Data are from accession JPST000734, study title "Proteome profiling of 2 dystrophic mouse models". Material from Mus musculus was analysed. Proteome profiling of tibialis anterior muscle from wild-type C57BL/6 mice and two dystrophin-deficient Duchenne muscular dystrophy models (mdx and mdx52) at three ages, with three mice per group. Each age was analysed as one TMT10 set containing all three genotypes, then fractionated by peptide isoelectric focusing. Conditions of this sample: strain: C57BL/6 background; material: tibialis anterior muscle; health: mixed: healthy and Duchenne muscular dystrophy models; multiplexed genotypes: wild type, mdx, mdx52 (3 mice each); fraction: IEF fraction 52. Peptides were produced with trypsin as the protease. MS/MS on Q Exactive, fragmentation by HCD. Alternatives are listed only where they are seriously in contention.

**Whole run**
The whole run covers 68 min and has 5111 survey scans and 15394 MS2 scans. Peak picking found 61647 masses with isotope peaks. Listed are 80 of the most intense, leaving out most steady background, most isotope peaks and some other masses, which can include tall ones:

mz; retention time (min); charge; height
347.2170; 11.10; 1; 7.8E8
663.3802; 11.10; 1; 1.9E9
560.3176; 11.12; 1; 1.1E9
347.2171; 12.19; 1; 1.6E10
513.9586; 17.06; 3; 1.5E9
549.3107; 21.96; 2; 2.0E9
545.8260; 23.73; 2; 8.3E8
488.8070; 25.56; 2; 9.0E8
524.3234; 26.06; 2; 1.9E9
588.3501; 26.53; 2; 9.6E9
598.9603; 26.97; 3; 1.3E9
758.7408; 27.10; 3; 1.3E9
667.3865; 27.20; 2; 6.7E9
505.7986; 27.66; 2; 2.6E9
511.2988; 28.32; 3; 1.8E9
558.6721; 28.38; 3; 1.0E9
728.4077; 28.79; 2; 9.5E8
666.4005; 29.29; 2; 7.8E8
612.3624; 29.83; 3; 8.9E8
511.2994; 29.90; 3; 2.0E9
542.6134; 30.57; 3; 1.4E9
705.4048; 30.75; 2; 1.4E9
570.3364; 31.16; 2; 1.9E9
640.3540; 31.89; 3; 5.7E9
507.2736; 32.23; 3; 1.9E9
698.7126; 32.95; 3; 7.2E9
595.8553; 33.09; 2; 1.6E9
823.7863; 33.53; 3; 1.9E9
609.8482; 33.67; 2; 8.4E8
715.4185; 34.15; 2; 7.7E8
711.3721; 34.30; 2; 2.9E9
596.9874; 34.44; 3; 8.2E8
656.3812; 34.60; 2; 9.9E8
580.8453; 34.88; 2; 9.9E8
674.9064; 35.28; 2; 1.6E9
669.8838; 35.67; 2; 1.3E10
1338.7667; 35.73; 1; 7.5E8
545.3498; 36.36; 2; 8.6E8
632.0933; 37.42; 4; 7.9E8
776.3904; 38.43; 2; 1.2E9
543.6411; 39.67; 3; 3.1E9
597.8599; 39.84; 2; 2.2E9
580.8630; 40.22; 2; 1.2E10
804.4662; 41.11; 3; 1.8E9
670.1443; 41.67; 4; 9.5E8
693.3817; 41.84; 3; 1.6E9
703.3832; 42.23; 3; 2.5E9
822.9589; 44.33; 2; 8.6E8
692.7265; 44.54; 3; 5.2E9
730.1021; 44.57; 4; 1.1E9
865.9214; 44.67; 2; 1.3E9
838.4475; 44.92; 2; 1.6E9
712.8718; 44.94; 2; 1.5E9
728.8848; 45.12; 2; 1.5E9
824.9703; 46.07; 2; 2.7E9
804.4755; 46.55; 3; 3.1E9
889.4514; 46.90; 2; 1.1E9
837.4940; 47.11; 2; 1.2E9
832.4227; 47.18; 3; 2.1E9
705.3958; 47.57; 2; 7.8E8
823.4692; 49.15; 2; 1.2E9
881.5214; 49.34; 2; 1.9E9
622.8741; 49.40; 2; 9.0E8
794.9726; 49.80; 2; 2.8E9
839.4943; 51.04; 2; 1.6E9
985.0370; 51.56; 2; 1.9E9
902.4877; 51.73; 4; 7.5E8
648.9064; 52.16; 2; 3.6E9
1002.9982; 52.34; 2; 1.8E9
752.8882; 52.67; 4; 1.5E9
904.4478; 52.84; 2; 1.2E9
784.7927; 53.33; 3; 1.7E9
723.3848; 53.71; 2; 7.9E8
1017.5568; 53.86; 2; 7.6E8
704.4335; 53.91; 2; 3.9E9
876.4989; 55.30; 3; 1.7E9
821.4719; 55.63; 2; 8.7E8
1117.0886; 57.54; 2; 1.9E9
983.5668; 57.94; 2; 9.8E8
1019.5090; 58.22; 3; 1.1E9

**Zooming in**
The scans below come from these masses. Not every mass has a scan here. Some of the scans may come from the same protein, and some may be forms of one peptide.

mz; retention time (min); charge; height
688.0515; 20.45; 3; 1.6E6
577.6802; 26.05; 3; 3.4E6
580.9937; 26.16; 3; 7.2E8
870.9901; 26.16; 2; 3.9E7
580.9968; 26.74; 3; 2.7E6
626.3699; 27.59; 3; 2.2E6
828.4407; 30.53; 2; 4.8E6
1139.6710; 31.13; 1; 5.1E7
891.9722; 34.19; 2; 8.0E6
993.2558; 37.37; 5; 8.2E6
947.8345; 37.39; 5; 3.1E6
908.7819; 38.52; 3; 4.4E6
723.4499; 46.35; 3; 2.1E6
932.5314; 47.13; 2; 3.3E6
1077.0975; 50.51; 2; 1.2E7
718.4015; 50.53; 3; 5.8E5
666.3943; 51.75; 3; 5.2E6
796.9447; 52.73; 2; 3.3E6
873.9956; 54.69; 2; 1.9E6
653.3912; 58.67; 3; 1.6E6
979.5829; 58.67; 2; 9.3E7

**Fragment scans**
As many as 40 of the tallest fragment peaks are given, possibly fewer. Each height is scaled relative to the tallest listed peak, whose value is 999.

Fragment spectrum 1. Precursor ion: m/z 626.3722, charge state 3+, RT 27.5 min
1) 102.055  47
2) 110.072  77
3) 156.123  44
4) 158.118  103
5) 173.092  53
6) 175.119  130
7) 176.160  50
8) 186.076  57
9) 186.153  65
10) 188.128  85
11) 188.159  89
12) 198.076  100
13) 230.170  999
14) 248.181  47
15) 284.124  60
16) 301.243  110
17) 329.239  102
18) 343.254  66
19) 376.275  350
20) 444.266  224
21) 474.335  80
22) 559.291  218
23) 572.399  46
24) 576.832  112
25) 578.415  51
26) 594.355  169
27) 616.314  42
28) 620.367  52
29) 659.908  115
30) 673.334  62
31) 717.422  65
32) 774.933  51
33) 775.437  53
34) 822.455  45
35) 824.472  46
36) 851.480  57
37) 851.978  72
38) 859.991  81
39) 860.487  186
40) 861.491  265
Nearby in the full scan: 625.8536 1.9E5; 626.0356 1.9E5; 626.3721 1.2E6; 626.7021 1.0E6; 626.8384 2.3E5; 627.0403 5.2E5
Interpretation: [+229.1629]-TIYTIDGLK[+229.1629]K[+229.1629] with a calcium ion in place of two protons (+37.947 Da) (unlocalised)
Estimated probability: 0.30
Lower-ranked matches: [+229.1629]-K[+229.1629]GEGASNQNRK[+229.1629] as its M+1 isotope, probability 0.20
More than one peptide fits the precursor and some of the fragments.
Protein: Serine/threonine-protein kinase DCLK1 (Dclk1, Q9JLM8), if the peptide is right
Interpreted peaks for the leading candidate:
1) 102.055  47 (none)
2) 110.072  77 (none)
3) 156.123  44 (none)
4) 158.118  103 (none)
5) 173.092  53 (none)
6) 175.119  130 (none)
7) 176.160  50 (none)
8) 186.076  57 (none)
9) 186.153  65 (none)
10) 188.128  85 (none)
11) 188.159  89 (none)
12) 198.076  100 (none)
13) 230.170  999 (intact tag)
14) 248.181  47 (none)
15) 284.124  60 (none)
16) 301.243  110 (none)
17) 329.239  102 (none)
18) 343.254  66 (none)
19) 376.275  350 (y1)
20) 444.266  224 (none)
21) 474.335  80 (none)
22) 559.291  218 (none)
23) 572.399  46 (none)
24) 576.832  112 (y6-NH3++)
25) 578.415  51 (none)
26) 594.355  169 (none)
27) 616.314  42 (none)
28) 620.367  52 (precursor-H2O+++)
29) 659.908  115 (none)
30) 673.334  62 (none)
31) 717.422  65 (y8++)
32) 774.933  51 (none)
33) 775.437  53 (none)
34) 822.455  45 (none)
35) 824.472  46 (none)
36) 851.480  57 (none)
37) 851.978  72 (none)
38) 859.991  81 (none)
39) 860.487  186 (none)
40) 861.491  265 (none)

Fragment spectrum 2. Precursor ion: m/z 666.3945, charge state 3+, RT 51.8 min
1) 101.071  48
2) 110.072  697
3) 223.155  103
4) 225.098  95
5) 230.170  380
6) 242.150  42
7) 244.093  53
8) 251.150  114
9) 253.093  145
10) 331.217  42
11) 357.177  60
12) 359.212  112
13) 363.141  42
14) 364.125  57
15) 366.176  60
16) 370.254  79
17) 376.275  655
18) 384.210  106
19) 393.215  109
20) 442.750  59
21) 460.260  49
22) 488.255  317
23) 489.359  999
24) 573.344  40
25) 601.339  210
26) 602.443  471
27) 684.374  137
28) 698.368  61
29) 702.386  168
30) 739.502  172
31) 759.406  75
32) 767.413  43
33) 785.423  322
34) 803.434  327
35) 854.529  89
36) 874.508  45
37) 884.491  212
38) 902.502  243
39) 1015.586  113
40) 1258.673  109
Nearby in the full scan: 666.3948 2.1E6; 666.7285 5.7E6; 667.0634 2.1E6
Interpretation: [+229.1629]-EEITTVLQDHLLK[+229.1629]
Estimated probability: 0.99
Protein: E3 ubiquitin-protein ligase listerin (Ltn1, Q6A009)
Interpreted peaks:
1) 101.071  48 (immonium Q)
2) 110.072  697 (immonium H)
3) 223.155  103 (int(HL-CO))
4) 225.098  95 (int(DH-CO))
5) 230.170  380 (intact tag)
6) 242.150  42 (int(LQ))
7) 244.093  53 (int(QD))
8) 251.150  114 (int(HL))
9) 253.093  145 (int(DH))
10) 331.217  42 (a1)
11) 357.177  60 (int(LQD))
12) 359.212  112 (b1)
13) 363.141  42 (none)
14) 364.125  57 (none)
15) 366.176  60 (int(DHL))
16) 370.254  79 (y4++)
17) 376.275  655 (y1)
18) 384.210  106 (none)
19) 393.215  109 (none)
20) 442.750  59 (none)
21) 460.260  49 (a2)
22) 488.255  317 (b2)
23) 489.359  999 (y2)
24) 573.344  40 (a3)
25) 601.339  210 (b3)
26) 602.443  471 (y3)
27) 684.374  137 (b4-H2O)
28) 698.368  61 (b10++)
29) 702.386  168 (b4)
30) 739.502  172 (y4)
31) 759.406  75 (none)
32) 767.413  43 (none)
33) 785.423  322 (b5-H2O)
34) 803.434  327 (b5)
35) 854.529  89 (y5)
36) 874.508  45 (a6)
37) 884.491  212 (b6-H2O)
38) 902.502  243 (b6)
39) 1015.586  113 (b7)
40) 1258.673  109 (b9)

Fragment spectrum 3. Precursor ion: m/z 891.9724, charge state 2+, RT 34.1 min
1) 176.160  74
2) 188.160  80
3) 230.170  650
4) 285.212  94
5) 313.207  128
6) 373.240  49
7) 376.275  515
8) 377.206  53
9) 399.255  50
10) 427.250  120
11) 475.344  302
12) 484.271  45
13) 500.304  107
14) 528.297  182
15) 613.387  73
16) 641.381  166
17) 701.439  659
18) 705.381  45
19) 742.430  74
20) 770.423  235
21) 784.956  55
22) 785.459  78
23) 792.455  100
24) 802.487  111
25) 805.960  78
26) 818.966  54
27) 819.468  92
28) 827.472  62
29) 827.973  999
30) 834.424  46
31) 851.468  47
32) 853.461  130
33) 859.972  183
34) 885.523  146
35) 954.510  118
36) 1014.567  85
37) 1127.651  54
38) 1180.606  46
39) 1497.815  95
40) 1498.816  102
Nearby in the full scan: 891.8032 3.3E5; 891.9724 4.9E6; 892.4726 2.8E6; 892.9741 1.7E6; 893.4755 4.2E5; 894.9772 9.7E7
Interpretation: [+229.1629]-M[+15.9949]NTLEM[+15.9949]TPEVK[+229.1629]
Estimated probability: 0.99
Protein: Heme oxygenase 1 (Hmox1, P14901)
Interpreted peaks:
1) 176.160  74 (none)
2) 188.160  80 (none)
3) 230.170  650 (intact tag)
4) 285.212  94 (none)
5) 313.207  128 (none)
6) 373.240  49 (none)
7) 376.275  515 (y1)
8) 377.206  53 (b1)
9) 399.255  50 (none)
10) 427.250  120 (b2-CH4SO)
11) 475.344  302 (y2)
12) 484.271  45 (none)
13) 500.304  107 (none)
14) 528.297  182 (b3-CH4SO)
15) 613.387  73 (none)
16) 641.381  166 (b4-CH4SO)
17) 701.439  659 (y4)
18) 705.381  45 (b4)
19) 742.430  74 (none)
20) 770.423  235 (b5-CH4SO)
21) 784.956  55 (none)
22) 785.459  78 (y5-NH3)
23) 792.455  100 (none)
24) 802.487  111 (y5)
25) 805.960  78 (none)
26) 818.966  54 (none)
27) 819.468  92 (none)
28) 827.472  62 (none)
29) 827.973  999 (none)
30) 834.424  46 (b5)
31) 851.468  47 (none)
32) 853.461  130 (none)
33) 859.972  183 (precursor-CH4SO++)
34) 885.523  146 (y6-CH4SO)
35) 954.510  118 (none)
36) 1014.567  85 (y7-CH4SO)
37) 1127.651  54 (y8-CH4SO)
38) 1180.606  46 (none)
39) 1497.815  95 (none)
40) 1498.816  102 (none)

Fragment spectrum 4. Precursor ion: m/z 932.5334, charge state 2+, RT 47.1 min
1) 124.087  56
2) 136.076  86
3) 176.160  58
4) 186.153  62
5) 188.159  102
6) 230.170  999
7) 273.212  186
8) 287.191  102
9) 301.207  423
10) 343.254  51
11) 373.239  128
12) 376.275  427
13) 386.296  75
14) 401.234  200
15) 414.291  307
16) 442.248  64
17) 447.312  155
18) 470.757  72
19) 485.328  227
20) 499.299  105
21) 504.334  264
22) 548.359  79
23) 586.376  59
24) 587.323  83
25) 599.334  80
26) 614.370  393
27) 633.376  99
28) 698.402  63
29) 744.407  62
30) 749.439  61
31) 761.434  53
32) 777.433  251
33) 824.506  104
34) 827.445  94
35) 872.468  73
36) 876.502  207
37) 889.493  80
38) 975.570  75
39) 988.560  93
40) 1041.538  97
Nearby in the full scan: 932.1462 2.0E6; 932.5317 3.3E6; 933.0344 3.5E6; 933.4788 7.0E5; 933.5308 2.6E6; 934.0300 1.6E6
Interpretation: [+229.1629]-ALAEYVVQQEGAK[+229.1629]
Estimated probability: 0.99
Protein: Fatty acyl-CoA reductase 1 (Far1, Q922J9)
Interpreted peaks:
1) 124.087  56 (none)
2) 136.076  86 (immonium Y)
3) 176.160  58 (none)
4) 186.153  62 (none)
5) 188.159  102 (none)
6) 230.170  999 (intact tag)
7) 273.212  186 (a1)
8) 287.191  102 (none)
9) 301.207  423 (b1)
10) 343.254  51 (none)
11) 373.239  128 (none)
12) 376.275  427 (y1)
13) 386.296  75 (a2)
14) 401.234  200 (none)
15) 414.291  307 (b2)
16) 442.248  64 (none)
17) 447.312  155 (y2)
18) 470.757  72 (none)
19) 485.328  227 (b3)
20) 499.299  105 (none)
21) 504.334  264 (y3)
22) 548.359  79 (none)
23) 586.376  59 (a4)
24) 587.323  83 (none)
25) 599.334  80 (none)
26) 614.370  393 (b4)
27) 633.376  99 (y4)
28) 698.402  63 (none)
29) 744.407  62 (y5-NH3)
30) 749.439  61 (a5)
31) 761.434  53 (y5)
32) 777.433  251 (b5)
33) 824.506  104 (none)
34) 827.445  94 (none)
35) 872.468  73 (y6-NH3)
36) 876.502  207 (b6)
37) 889.493  80 (y6)
38) 975.570  75 (b7)
39) 988.560  93 (y7)
40) 1041.538  97 (none)

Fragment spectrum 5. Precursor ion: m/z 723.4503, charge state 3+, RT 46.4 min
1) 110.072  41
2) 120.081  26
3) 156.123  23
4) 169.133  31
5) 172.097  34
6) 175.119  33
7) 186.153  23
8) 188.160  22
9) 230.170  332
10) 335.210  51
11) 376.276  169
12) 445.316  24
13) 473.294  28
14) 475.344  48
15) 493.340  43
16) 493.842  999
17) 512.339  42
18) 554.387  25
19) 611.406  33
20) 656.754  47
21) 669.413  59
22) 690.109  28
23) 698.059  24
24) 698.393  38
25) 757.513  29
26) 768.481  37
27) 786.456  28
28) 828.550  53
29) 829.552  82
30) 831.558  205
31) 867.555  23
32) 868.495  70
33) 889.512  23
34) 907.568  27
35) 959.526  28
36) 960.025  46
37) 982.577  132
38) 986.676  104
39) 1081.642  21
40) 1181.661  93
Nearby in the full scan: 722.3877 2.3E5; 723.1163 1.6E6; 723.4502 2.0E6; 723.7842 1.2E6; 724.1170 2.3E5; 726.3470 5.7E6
Interpretation: [+229.1629]-VPVK[+100.0160]DVVDPGK[+229.1629]VK[+229.1629] as its M+1 isotope
Estimated probability: 0.40
Protein: Filamin-C (Flnc, Q8VHX6), if the peptide is right
Interpreted peaks:
1) 110.072  41 (none)
2) 120.081  26 (none)
3) 156.123  23 (none)
4) 169.133  31 (none)
5) 172.097  34 (none)
6) 175.119  33 (none)
7) 186.153  23 (none)
8) 188.160  22 (none)
9) 230.170  332 (intact tag)
10) 335.210  51 (none)
11) 376.276  169 (y1)
12) 445.316  24 (y4++)
13) 473.294  28 (none)
14) 475.344  48 (y2)
15) 493.340  43 (none)
16) 493.842  999 (y5++)
17) 512.339  42 (int(PGK[+229.1629]))
18) 554.387  25 (none)
19) 611.406  33 (int(PGK[+229.1629]V))
20) 656.754  47 (none)
21) 669.413  59 (none)
22) 690.109  28 (none)
23) 698.059  24 (none)
24) 698.393  38 (none)
25) 757.513  29 (none)
26) 768.481  37 (none)
27) 786.456  28 (none)
28) 828.550  53 (none)
29) 829.552  82 (none)
30) 831.558  205 (none)
31) 867.555  23 (none)
32) 868.495  70 (b5)
33) 889.512  23 (none)
34) 907.568  27 (none)
35) 959.526  28 (none)
36) 960.025  46 (none)
37) 982.577  132 (none)
38) 986.676  104 (y5)
39) 1081.642  21 (none)
40) 1181.661  93 (b8)

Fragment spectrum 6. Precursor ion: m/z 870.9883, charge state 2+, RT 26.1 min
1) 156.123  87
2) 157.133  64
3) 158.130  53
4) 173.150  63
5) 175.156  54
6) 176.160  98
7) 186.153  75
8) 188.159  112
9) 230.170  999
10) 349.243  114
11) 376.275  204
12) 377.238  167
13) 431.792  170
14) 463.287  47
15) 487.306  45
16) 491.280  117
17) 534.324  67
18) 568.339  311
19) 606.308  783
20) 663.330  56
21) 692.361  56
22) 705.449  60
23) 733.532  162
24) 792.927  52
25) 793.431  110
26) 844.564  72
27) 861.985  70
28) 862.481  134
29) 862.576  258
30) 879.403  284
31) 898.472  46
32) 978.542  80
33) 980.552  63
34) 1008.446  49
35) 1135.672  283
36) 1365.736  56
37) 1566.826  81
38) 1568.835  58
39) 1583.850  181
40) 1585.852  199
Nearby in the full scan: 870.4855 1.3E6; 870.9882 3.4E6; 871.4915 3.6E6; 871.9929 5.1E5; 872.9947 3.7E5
Interpretation: [+229.1629]-FNDGTDEK[+229.1629]K[+229.1629]
Estimated probability: 0.99
Protein: ATP synthase F(1) complex subunit alpha, mitochondrial (Atp5f1a, Q03265)
Interpreted peaks:
1) 156.123  87 (none)
2) 157.133  64 (none)
3) 158.130  53 (none)
4) 173.150  63 (none)
5) 175.156  54 (none)
6) 176.160  98 (none)
7) 186.153  75 (none)
8) 188.159  112 (none)
9) 230.170  999 (intact tag)
10) 349.243  114 (a1)
11) 376.275  204 (y1)
12) 377.238  167 (b1)
13) 431.792  170 (none)
14) 463.287  47 (a2)
15) 487.306  45 (int(EK[+229.1629]))
16) 491.280  117 (b2)
17) 534.324  67 (none)
18) 568.339  311 (y6++)
19) 606.308  783 (b3)
20) 663.330  56 (b4)
21) 692.361  56 (none)
22) 705.449  60 (none)
23) 733.532  162 (y2)
24) 792.927  52 (none)
25) 793.431  110 (none)
26) 844.564  72 (y3-H2O)
27) 861.985  70 (precursor-H2O++)
28) 862.481  134 (precursor-NH3++)
29) 862.576  258 (y3)
30) 879.403  284 (b6)
31) 898.472  46 (none)
32) 978.542  80 (none)
33) 980.552  63 (none)
34) 1008.446  49 (b7)
35) 1135.672  283 (y6)
36) 1365.736  56 (none)
37) 1566.826  81 (none)
38) 1568.835  58 (none)
39) 1583.850  181 (none)
40) 1585.852  199 (none)

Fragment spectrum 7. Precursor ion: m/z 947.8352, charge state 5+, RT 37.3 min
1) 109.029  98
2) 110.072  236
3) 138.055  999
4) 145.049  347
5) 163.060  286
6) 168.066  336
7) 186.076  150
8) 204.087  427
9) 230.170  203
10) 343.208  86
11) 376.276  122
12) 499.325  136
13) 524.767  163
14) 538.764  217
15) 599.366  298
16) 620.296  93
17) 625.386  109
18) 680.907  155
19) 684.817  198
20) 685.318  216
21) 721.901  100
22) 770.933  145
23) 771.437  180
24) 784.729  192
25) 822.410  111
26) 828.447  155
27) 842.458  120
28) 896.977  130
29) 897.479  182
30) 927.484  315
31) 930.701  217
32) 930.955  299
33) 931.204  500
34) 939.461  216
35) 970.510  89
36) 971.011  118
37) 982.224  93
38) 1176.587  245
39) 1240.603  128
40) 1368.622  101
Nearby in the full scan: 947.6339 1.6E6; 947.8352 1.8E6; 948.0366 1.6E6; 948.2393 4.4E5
Interpretation: not identified

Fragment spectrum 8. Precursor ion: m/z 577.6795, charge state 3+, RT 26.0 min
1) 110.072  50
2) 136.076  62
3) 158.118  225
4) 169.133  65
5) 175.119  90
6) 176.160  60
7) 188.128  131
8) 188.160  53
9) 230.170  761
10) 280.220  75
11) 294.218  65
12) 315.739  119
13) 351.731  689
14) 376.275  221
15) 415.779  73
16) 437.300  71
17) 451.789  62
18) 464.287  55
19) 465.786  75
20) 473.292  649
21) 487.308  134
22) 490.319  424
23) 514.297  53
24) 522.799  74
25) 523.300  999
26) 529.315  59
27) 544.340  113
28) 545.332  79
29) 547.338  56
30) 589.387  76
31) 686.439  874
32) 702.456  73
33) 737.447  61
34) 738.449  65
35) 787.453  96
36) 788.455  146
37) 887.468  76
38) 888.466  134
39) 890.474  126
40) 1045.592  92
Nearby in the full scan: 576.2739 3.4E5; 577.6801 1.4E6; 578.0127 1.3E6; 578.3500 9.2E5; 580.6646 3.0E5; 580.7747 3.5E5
Interpretation: [+229.1629]-K[+229.1629]DK[+100.0160]DPVNK[+229.1629]
Estimated probability: 0.90
Protein: Small ribosomal subunit protein eS25 (Rps25, P62852)
Interpreted peaks:
1) 110.072  50 (none)
2) 136.076  62 (none)
3) 158.118  225 (none)
4) 169.133  65 (none)
5) 175.119  90 (none)
6) 176.160  60 (none)
7) 188.128  131 (none)
8) 188.160  53 (none)
9) 230.170  761 (intact tag)
10) 280.220  75 (none)
11) 294.218  65 (b1++)
12) 315.739  119 (none)
13) 351.731  689 (b2++)
14) 376.275  221 (y1)
15) 415.779  73 (none)
16) 437.300  71 (none)
17) 451.789  62 (none)
18) 464.287  55 (none)
19) 465.786  75 (b3++)
20) 473.292  649 (y2-NH3)
21) 487.308  134 (none)
22) 490.319  424 (y2)
23) 514.297  53 (b4-H2O++)
24) 522.799  74 (none)
25) 523.300  999 (b4++)
26) 529.315  59 (none)
27) 544.340  113 (none)
28) 545.332  79 (none)
29) 547.338  56 (none)
30) 589.387  76 (y3)
31) 686.439  874 (y4)
32) 702.456  73 (b2)
33) 737.447  61 (none)
34) 738.449  65 (none)
35) 787.453  96 (none)
36) 788.455  146 (none)
37) 887.468  76 (none)
38) 888.466  134 (none)
39) 890.474  126 (none)
40) 1045.592  92 (b4)

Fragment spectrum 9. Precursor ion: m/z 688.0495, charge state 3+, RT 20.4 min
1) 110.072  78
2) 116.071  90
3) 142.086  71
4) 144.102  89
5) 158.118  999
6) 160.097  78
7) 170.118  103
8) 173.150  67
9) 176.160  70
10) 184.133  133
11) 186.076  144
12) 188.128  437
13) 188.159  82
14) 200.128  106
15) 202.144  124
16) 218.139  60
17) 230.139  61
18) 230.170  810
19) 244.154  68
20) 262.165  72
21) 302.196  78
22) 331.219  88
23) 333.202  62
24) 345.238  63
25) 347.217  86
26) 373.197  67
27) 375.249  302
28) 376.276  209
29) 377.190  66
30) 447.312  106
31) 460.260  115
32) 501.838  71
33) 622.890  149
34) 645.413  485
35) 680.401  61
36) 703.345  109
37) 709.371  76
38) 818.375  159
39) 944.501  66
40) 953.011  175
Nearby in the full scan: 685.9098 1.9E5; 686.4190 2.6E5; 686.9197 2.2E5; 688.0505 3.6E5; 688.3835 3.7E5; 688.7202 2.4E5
Interpretation: [+229.1629]-TEQDDNQK[+229.1629]PTAK[+229.1629]
Estimated probability: 0.99
Protein: Coiled-coil domain-containing protein 80 (Ccdc80, Q8R2G6)
Interpreted peaks:
1) 110.072  78 (none)
2) 116.071  90 (none)
3) 142.086  71 (none)
4) 144.102  89 (none)
5) 158.118  999 (none)
6) 160.097  78 (none)
7) 170.118  103 (none)
8) 173.150  67 (none)
9) 176.160  70 (none)
10) 184.133  133 (none)
11) 186.076  144 (none)
12) 188.128  437 (none)
13) 188.159  82 (none)
14) 200.128  106 (none)
15) 202.144  124 (none)
16) 218.139  60 (none)
17) 230.139  61 (none)
18) 230.170  810 (intact tag)
19) 244.154  68 (none)
20) 262.165  72 (none)
21) 302.196  78 (none)
22) 331.219  88 (b1)
23) 333.202  62 (none)
24) 345.238  63 (none)
25) 347.217  86 (none)
26) 373.197  67 (none)
27) 375.249  302 (none)
28) 376.276  209 (y1)
29) 377.190  66 (none)
30) 447.312  106 (y2)
31) 460.260  115 (b2)
32) 501.838  71 (y5++)
33) 622.890  149 (y7++)
34) 645.413  485 (y4)
35) 680.401  61 (y8++)
36) 703.345  109 (b4)
37) 709.371  76 (b8++)
38) 818.375  159 (b5)
39) 944.501  66 (none)
40) 953.011  175 (none)

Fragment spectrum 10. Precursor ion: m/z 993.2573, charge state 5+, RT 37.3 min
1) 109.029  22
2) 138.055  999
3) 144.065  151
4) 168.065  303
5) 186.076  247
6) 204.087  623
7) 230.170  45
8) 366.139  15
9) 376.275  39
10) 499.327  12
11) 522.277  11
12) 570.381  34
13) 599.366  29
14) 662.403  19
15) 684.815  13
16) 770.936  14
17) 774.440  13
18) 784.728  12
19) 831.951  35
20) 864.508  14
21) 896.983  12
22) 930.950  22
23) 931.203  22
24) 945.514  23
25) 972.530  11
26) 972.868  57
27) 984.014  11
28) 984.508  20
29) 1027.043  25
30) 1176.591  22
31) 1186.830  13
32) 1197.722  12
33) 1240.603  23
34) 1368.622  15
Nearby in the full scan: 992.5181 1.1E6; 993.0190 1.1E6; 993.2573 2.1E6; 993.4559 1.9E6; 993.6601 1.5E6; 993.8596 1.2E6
Interpretation: none found

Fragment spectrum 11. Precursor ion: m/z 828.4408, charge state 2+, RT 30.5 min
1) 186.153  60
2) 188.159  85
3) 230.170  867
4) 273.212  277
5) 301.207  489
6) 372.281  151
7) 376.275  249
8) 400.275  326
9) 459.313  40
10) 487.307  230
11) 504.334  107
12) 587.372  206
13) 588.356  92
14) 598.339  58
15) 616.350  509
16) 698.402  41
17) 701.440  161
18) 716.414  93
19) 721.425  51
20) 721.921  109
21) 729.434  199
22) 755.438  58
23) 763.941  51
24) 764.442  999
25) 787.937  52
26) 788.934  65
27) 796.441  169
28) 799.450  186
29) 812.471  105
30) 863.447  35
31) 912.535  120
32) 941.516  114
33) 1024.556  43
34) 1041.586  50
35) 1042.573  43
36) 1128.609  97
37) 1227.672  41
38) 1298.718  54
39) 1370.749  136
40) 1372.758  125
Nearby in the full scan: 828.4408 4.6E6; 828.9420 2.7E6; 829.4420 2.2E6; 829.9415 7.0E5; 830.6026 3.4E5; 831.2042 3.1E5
Interpretation: [+229.1629]-AVSEIM[+15.9949]EM[+15.9949]QK[+229.1629]
Estimated probability: 0.99
Protein: Inhibitor of nuclear factor kappa-B kinase-interacting protein (Ikbip, Q9DBZ1)
Interpreted peaks:
1) 186.153  60 (none)
2) 188.159  85 (none)
3) 230.170  867 (intact tag)
4) 273.212  277 (a1)
5) 301.207  489 (b1)
6) 372.281  151 (a2)
7) 376.275  249 (y1)
8) 400.275  326 (b2)
9) 459.313  40 (a3)
10) 487.307  230 (b3)
11) 504.334  107 (y2)
12) 587.372  206 (y3-CH4SO)
13) 588.356  92 (a4)
14) 598.339  58 (b4-H2O)
15) 616.350  509 (b4)
16) 698.402  41 (none)
17) 701.440  161 (a5)
18) 716.414  93 (y4-CH4SO)
19) 721.425  51 (none)
20) 721.921  109 (none)
21) 729.434  199 (b5)
22) 755.438  58 (none)
23) 763.941  51 (none)
24) 764.442  999 (none)
25) 787.937  52 (none)
26) 788.934  65 (none)
27) 796.441  169 (precursor-CH4SO++)
28) 799.450  186 (none)
29) 812.471  105 (b6-CH4SO)
30) 863.447  35 (y5-CH4SO)
31) 912.535  120 (none)
32) 941.516  114 (b7-CH4SO)
33) 1024.556  43 (none)
34) 1041.586  50 (none)
35) 1042.573  43 (none)
36) 1128.609  97 (none)
37) 1227.672  41 (none)
38) 1298.718  54 (none)
39) 1370.749  136 (none)
40) 1372.758  125 (none)

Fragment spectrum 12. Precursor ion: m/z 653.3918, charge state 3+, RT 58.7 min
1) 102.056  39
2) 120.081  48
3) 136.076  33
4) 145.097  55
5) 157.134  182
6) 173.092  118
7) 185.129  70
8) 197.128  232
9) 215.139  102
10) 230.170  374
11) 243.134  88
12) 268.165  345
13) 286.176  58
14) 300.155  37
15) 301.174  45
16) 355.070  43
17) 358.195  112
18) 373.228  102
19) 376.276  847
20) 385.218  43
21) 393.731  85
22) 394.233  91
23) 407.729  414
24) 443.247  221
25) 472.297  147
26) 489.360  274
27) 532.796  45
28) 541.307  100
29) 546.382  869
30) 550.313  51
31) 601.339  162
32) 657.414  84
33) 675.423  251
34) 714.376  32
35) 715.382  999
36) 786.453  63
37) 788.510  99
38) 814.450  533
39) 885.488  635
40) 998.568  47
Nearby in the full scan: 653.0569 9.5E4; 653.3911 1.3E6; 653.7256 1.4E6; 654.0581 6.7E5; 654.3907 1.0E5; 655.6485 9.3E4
Interpretation: [+229.1629]-E[+14.0157]VENVAITALEGLK[+229.1629]
Estimated probability: 0.90
Protein: Creatine kinase S-type, mitochondrial (Ckmt2, Q6P8J7)
Interpreted peaks:
1) 102.056  39 (immonium E)
2) 120.081  48 (none)
3) 136.076  33 (none)
4) 145.097  55 (int(TA-CO))
5) 157.134  182 (int(AI-CO))
6) 173.092  118 (int(TA))
7) 185.129  70 (int(AI))
8) 197.128  232 (int(IT-H2O))
9) 215.139  102 (int(IT))
10) 230.170  374 (intact tag)
11) 243.134  88 (int(LE))
12) 268.165  345 (int(AIT-H2O))
13) 286.176  58 (int(AIT))
14) 300.155  37 (int(LEG))
15) 301.174  45 (none)
16) 355.070  43 (none)
17) 358.195  112 (none)
18) 373.228  102 (b1)
19) 376.276  847 (y1)
20) 385.218  43 (none)
21) 393.731  85 (none)
22) 394.233  91 (none)
23) 407.729  414 (none)
24) 443.247  221 (none)
25) 472.297  147 (b2)
26) 489.360  274 (y2)
27) 532.796  45 (none)
28) 541.307  100 (none)
29) 546.382  869 (y3)
30) 550.313  51 (none)
31) 601.339  162 (b3)
32) 657.414  84 (y4-H2O)
33) 675.423  251 (y4)
34) 714.376  32 (none)
35) 715.382  999 (b4)
36) 786.453  63 (a5)
37) 788.510  99 (y5)
38) 814.450  533 (b5)
39) 885.488  635 (b6)
40) 998.568  47 (b7)

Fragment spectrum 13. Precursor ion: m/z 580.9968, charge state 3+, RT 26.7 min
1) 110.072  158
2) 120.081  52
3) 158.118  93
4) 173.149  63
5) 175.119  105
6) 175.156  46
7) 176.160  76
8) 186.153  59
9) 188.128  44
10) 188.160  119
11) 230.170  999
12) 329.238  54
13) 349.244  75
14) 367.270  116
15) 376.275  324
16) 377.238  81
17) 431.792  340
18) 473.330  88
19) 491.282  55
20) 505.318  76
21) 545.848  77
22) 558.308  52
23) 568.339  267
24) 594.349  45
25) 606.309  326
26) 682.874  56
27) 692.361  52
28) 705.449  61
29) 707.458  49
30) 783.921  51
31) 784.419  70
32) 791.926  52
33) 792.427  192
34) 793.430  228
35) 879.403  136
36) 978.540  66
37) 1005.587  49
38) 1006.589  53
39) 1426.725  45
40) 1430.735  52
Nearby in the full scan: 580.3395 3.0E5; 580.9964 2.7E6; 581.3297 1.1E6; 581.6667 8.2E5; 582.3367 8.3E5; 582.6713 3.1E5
The same neutral mass as scan 6, at another charge. Recurring here: that scan's b1, b2, b3, b6, y1 and y6++.
Interpretation: [+229.1629]-FNDGTDEK[+229.1629]K[+229.1629]
Estimated probability: 0.99
Protein: ATP synthase F(1) complex subunit alpha, mitochondrial (Atp5f1a, Q03265)
Interpreted peaks:
1) 110.072  158 (none)
2) 120.081  52 (immonium F)
3) 158.118  93 (none)
4) 173.149  63 (none)
5) 175.119  105 (none)
6) 175.156  46 (none)
7) 176.160  76 (none)
8) 186.153  59 (none)
9) 188.128  44 (none)
10) 188.160  119 (none)
11) 230.170  999 (intact tag)
12) 329.238  54 (none)
13) 349.244  75 (a1)
14) 367.270  116 (y2++)
15) 376.275  324 (y1)
16) 377.238  81 (b1)
17) 431.792  340 (y3++)
18) 473.330  88 (none)
19) 491.282  55 (b2)
20) 505.318  76 (none)
21) 545.848  77 (none)
22) 558.308  52 (none)
23) 568.339  267 (y6++)
24) 594.349  45 (none)
25) 606.309  326 (b3)
26) 682.874  56 (y8++)
27) 692.361  52 (none)
28) 705.449  61 (none)
29) 707.458  49 (none)
30) 783.921  51 (none)
31) 784.419  70 (none)
32) 791.926  52 (none)
33) 792.427  192 (none)
34) 793.430  228 (none)
35) 879.403  136 (b6)
36) 978.540  66 (none)
37) 1005.587  49 (none)
38) 1006.589  53 (none)
39) 1426.725  45 (none)
40) 1430.735  52 (none)

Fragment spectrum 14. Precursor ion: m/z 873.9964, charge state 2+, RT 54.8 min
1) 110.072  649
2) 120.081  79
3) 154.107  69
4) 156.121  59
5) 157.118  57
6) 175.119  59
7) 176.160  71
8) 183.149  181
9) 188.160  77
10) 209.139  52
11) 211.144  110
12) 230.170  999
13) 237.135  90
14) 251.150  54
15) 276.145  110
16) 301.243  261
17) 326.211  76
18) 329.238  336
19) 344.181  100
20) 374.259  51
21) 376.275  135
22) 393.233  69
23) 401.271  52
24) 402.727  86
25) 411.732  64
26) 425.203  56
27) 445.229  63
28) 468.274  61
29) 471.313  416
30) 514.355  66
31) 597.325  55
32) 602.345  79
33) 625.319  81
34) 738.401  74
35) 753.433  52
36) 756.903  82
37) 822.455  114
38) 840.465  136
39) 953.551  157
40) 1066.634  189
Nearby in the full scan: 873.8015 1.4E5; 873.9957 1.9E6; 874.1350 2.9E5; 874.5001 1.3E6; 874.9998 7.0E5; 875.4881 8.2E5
Interpretation: [+229.1629]-VPPTESIIHVTPLD
Estimated probability: 0.99
Protein: Xin actin-binding repeat-containing protein 1 (Xirp1, O70373)
Interpreted peaks:
1) 110.072  649 (immonium H)
2) 120.081  79 (none)
3) 154.107  69 (none)
4) 156.121  59 (none)
5) 157.118  57 (none)
6) 175.119  59 (none)
7) 176.160  71 (none)
8) 183.149  181 (none)
9) 188.160  77 (none)
10) 209.139  52 (none)
11) 211.144  110 (none)
12) 230.170  999 (intact tag)
13) 237.135  90 (none)
14) 251.150  54 (none)
15) 276.145  110 (none)
16) 301.243  261 (a1)
17) 326.211  76 (none)
18) 329.238  336 (b1)
19) 344.181  100 (y3)
20) 374.259  51 (none)
21) 376.275  135 (none)
22) 393.233  69 (none)
23) 401.271  52 (none)
24) 402.727  86 (none)
25) 411.732  64 (none)
26) 425.203  56 (int(PPTE))
27) 445.229  63 (y4)
28) 468.274  61 (none)
29) 471.313  416 (none)
30) 514.355  66 (none)
31) 597.325  55 (none)
32) 602.345  79 (b9++)
33) 625.319  81 (int(PPTESI))
34) 738.401  74 (none)
35) 753.433  52 (b5)
36) 756.903  82 (none)
37) 822.455  114 (b6-H2O)
38) 840.465  136 (b6)
39) 953.551  157 (b7)
40) 1066.634  189 (b8)

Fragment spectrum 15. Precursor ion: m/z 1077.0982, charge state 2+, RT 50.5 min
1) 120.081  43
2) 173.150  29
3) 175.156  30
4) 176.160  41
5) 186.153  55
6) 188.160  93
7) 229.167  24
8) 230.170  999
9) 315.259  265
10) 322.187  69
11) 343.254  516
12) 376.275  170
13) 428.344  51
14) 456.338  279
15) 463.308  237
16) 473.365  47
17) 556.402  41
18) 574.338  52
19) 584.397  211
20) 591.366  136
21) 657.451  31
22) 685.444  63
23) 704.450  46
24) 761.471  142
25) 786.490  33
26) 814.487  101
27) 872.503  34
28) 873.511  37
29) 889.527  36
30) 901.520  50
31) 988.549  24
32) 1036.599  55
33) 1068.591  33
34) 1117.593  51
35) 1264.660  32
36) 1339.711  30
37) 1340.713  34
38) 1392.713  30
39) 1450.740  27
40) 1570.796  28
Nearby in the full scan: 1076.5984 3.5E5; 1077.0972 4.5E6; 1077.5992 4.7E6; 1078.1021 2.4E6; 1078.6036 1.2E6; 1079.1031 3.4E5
Interpretation: [+229.1629]-LLQTESSEFQGLQSK[+229.1629]
Estimated probability: 0.99
Protein: Inhibitor of nuclear factor kappa-B kinase-interacting protein (Ikbip, Q9DBZ1)
Interpreted peaks:
1) 120.081  43 (immonium F)
2) 173.150  29 (none)
3) 175.156  30 (none)
4) 176.160  41 (none)
5) 186.153  55 (none)
6) 188.160  93 (none)
7) 229.167  24 (none)
8) 230.170  999 (intact tag)
9) 315.259  265 (a1)
10) 322.187  69 (none)
11) 343.254  516 (b1)
12) 376.275  170 (y1)
13) 428.344  51 (a2)
14) 456.338  279 (b2)
15) 463.308  237 (y2)
16) 473.365  47 (none)
17) 556.402  41 (a3)
18) 574.338  52 (y3-NH3)
19) 584.397  211 (b3)
20) 591.366  136 (y3)
21) 657.451  31 (a4)
22) 685.444  63 (b4)
23) 704.450  46 (y4)
24) 761.471  142 (y5)
25) 786.490  33 (a5)
26) 814.487  101 (b5)
27) 872.503  34 (y6-NH3)
28) 873.511  37 (y6-NH3 13C)
29) 889.527  36 (y6)
30) 901.520  50 (b6)
31) 988.549  24 (b7)
32) 1036.599  55 (y7)
33) 1068.591  33 (precursor-NH3++)
34) 1117.593  51 (b8)
35) 1264.660  32 (b9)
36) 1339.711  30 (y10)
37) 1340.713  34 (y10 13C)
38) 1392.713  30 (b10)
39) 1450.740  27 (y11-H2O)
40) 1570.796  28 (none)

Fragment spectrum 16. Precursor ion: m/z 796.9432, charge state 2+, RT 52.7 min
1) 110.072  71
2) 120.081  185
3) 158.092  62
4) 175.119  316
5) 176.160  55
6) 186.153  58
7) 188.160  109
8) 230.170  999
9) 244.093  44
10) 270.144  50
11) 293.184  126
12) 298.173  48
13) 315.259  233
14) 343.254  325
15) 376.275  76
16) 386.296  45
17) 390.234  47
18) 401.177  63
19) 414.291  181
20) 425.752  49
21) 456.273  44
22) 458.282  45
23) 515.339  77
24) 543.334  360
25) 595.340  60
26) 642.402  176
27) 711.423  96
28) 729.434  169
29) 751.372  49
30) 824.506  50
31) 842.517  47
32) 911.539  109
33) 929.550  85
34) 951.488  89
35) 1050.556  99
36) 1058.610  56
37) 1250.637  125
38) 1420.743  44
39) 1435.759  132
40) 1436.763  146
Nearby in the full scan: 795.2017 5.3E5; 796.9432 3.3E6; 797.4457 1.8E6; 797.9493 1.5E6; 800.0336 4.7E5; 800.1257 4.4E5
Interpretation: [+229.1629]-LAEVSISFVNER
Estimated probability: 0.99
Protein: E3 ubiquitin-protein ligase listerin (Ltn1, Q6A009)
Interpreted peaks:
1) 110.072  71 (none)
2) 120.081  185 (immonium F)
3) 158.092  62 (y1-NH3)
4) 175.119  316 (y1)
5) 176.160  55 (none)
6) 186.153  58 (none)
7) 188.160  109 (none)
8) 230.170  999 (intact tag)
9) 244.093  44 (int(NE))
10) 270.144  50 (none)
11) 293.184  126 (none)
12) 298.173  48 (none)
13) 315.259  233 (a1)
14) 343.254  325 (b1)
15) 376.275  76 (none)
16) 386.296  45 (a2)
17) 390.234  47 (none)
18) 401.177  63 (y3-NH3)
19) 414.291  181 (b2)
20) 425.752  49 (none)
21) 456.273  44 (none)
22) 458.282  45 (none)
23) 515.339  77 (a3)
24) 543.334  360 (b3)
25) 595.340  60 (none)
26) 642.402  176 (b4)
27) 711.423  96 (b5-H2O)
28) 729.434  169 (b5)
29) 751.372  49 (y6)
30) 824.506  50 (b6-H2O)
31) 842.517  47 (b6)
32) 911.539  109 (b7-H2O)
33) 929.550  85 (b7)
34) 951.488  89 (y8)
35) 1050.556  99 (y9)
36) 1058.610  56 (b8-H2O)
37) 1250.637  125 (y11)
38) 1420.743  44 (none)
39) 1435.759  132 (none)
40) 1436.763  146 (none)

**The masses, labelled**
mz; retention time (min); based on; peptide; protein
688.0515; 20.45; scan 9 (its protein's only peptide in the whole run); [+229.1629]-TEQDDNQK[+229.1629]PTAK[+229.1629]; Ccdc80 (rests on one peptide)
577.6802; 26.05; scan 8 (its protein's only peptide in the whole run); [+229.1629]-K[+229.1629]DK[+100.0160]DPVNK[+229.1629]; Rps25 (rests on one peptide)
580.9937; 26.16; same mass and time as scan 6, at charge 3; [+229.1629]-FNDGTDEK[+229.1629]K[+229.1629]; Atp5f1a
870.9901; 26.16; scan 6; [+229.1629]-FNDGTDEK[+229.1629]K[+229.1629]; Atp5f1a
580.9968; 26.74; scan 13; [+229.1629]-FNDGTDEK[+229.1629]K[+229.1629]; Atp5f1a
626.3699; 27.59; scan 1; [+229.1629]-TIYTIDGLK[+229.1629]K[+229.1629] plus a calcium ion in place of two protons (+37.947 Da), site not determined (only a guess); Dclk1, if the peptide is right
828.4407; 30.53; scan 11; [+229.1629]-AVSEIM[+15.9949]EM[+15.9949]QK[+229.1629]; Ikbip
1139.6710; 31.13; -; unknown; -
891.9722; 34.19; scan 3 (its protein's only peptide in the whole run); [+229.1629]-M[+15.9949]NTLEM[+15.9949]TPEVK[+229.1629]; Hmox1 (rests on one peptide)
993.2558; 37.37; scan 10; unknown; -
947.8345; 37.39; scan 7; unknown; -
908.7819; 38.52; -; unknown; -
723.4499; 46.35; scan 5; [+229.1629]-VPVK[+100.0160]DVVDPGK[+229.1629]VK[+229.1629] as its M+1 isotope (only a guess); Flnc, if the peptide is right
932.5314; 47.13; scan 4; [+229.1629]-ALAEYVVQQEGAK[+229.1629]; Far1
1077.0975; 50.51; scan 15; [+229.1629]-LLQTESSEFQGLQSK[+229.1629]; Ikbip
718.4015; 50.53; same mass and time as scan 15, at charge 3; [+229.1629]-LLQTESSEFQGLQSK[+229.1629]; Ikbip
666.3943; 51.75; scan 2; [+229.1629]-EEITTVLQDHLLK[+229.1629]; Ltn1
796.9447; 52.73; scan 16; [+229.1629]-LAEVSISFVNER; Ltn1
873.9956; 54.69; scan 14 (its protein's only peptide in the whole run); [+229.1629]-VPPTESIIHVTPLD; Xirp1 (rests on one peptide)
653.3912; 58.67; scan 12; [+229.1629]-E[+14.0157]VENVAITALEGLK[+229.1629]; Ckmt2
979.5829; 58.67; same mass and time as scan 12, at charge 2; [+229.1629]-E[+14.0157]VENVAITALEGLK[+229.1629]; Ckmt2

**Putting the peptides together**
- Scans 2 and 16: 2 peptides of E3 ubiquitin-protein ligase listerin (Ltn1, Q6A009). These scans cover residues 188-200 and 597-608 of its 1767 residues.
- Scans 11 and 15: 2 peptides of Inhibitor of nuclear factor kappa-B kinase-interacting protein (Ikbip, Q9DBZ1). These scans cover residues 75-89 and 311-320 of its 373 residues.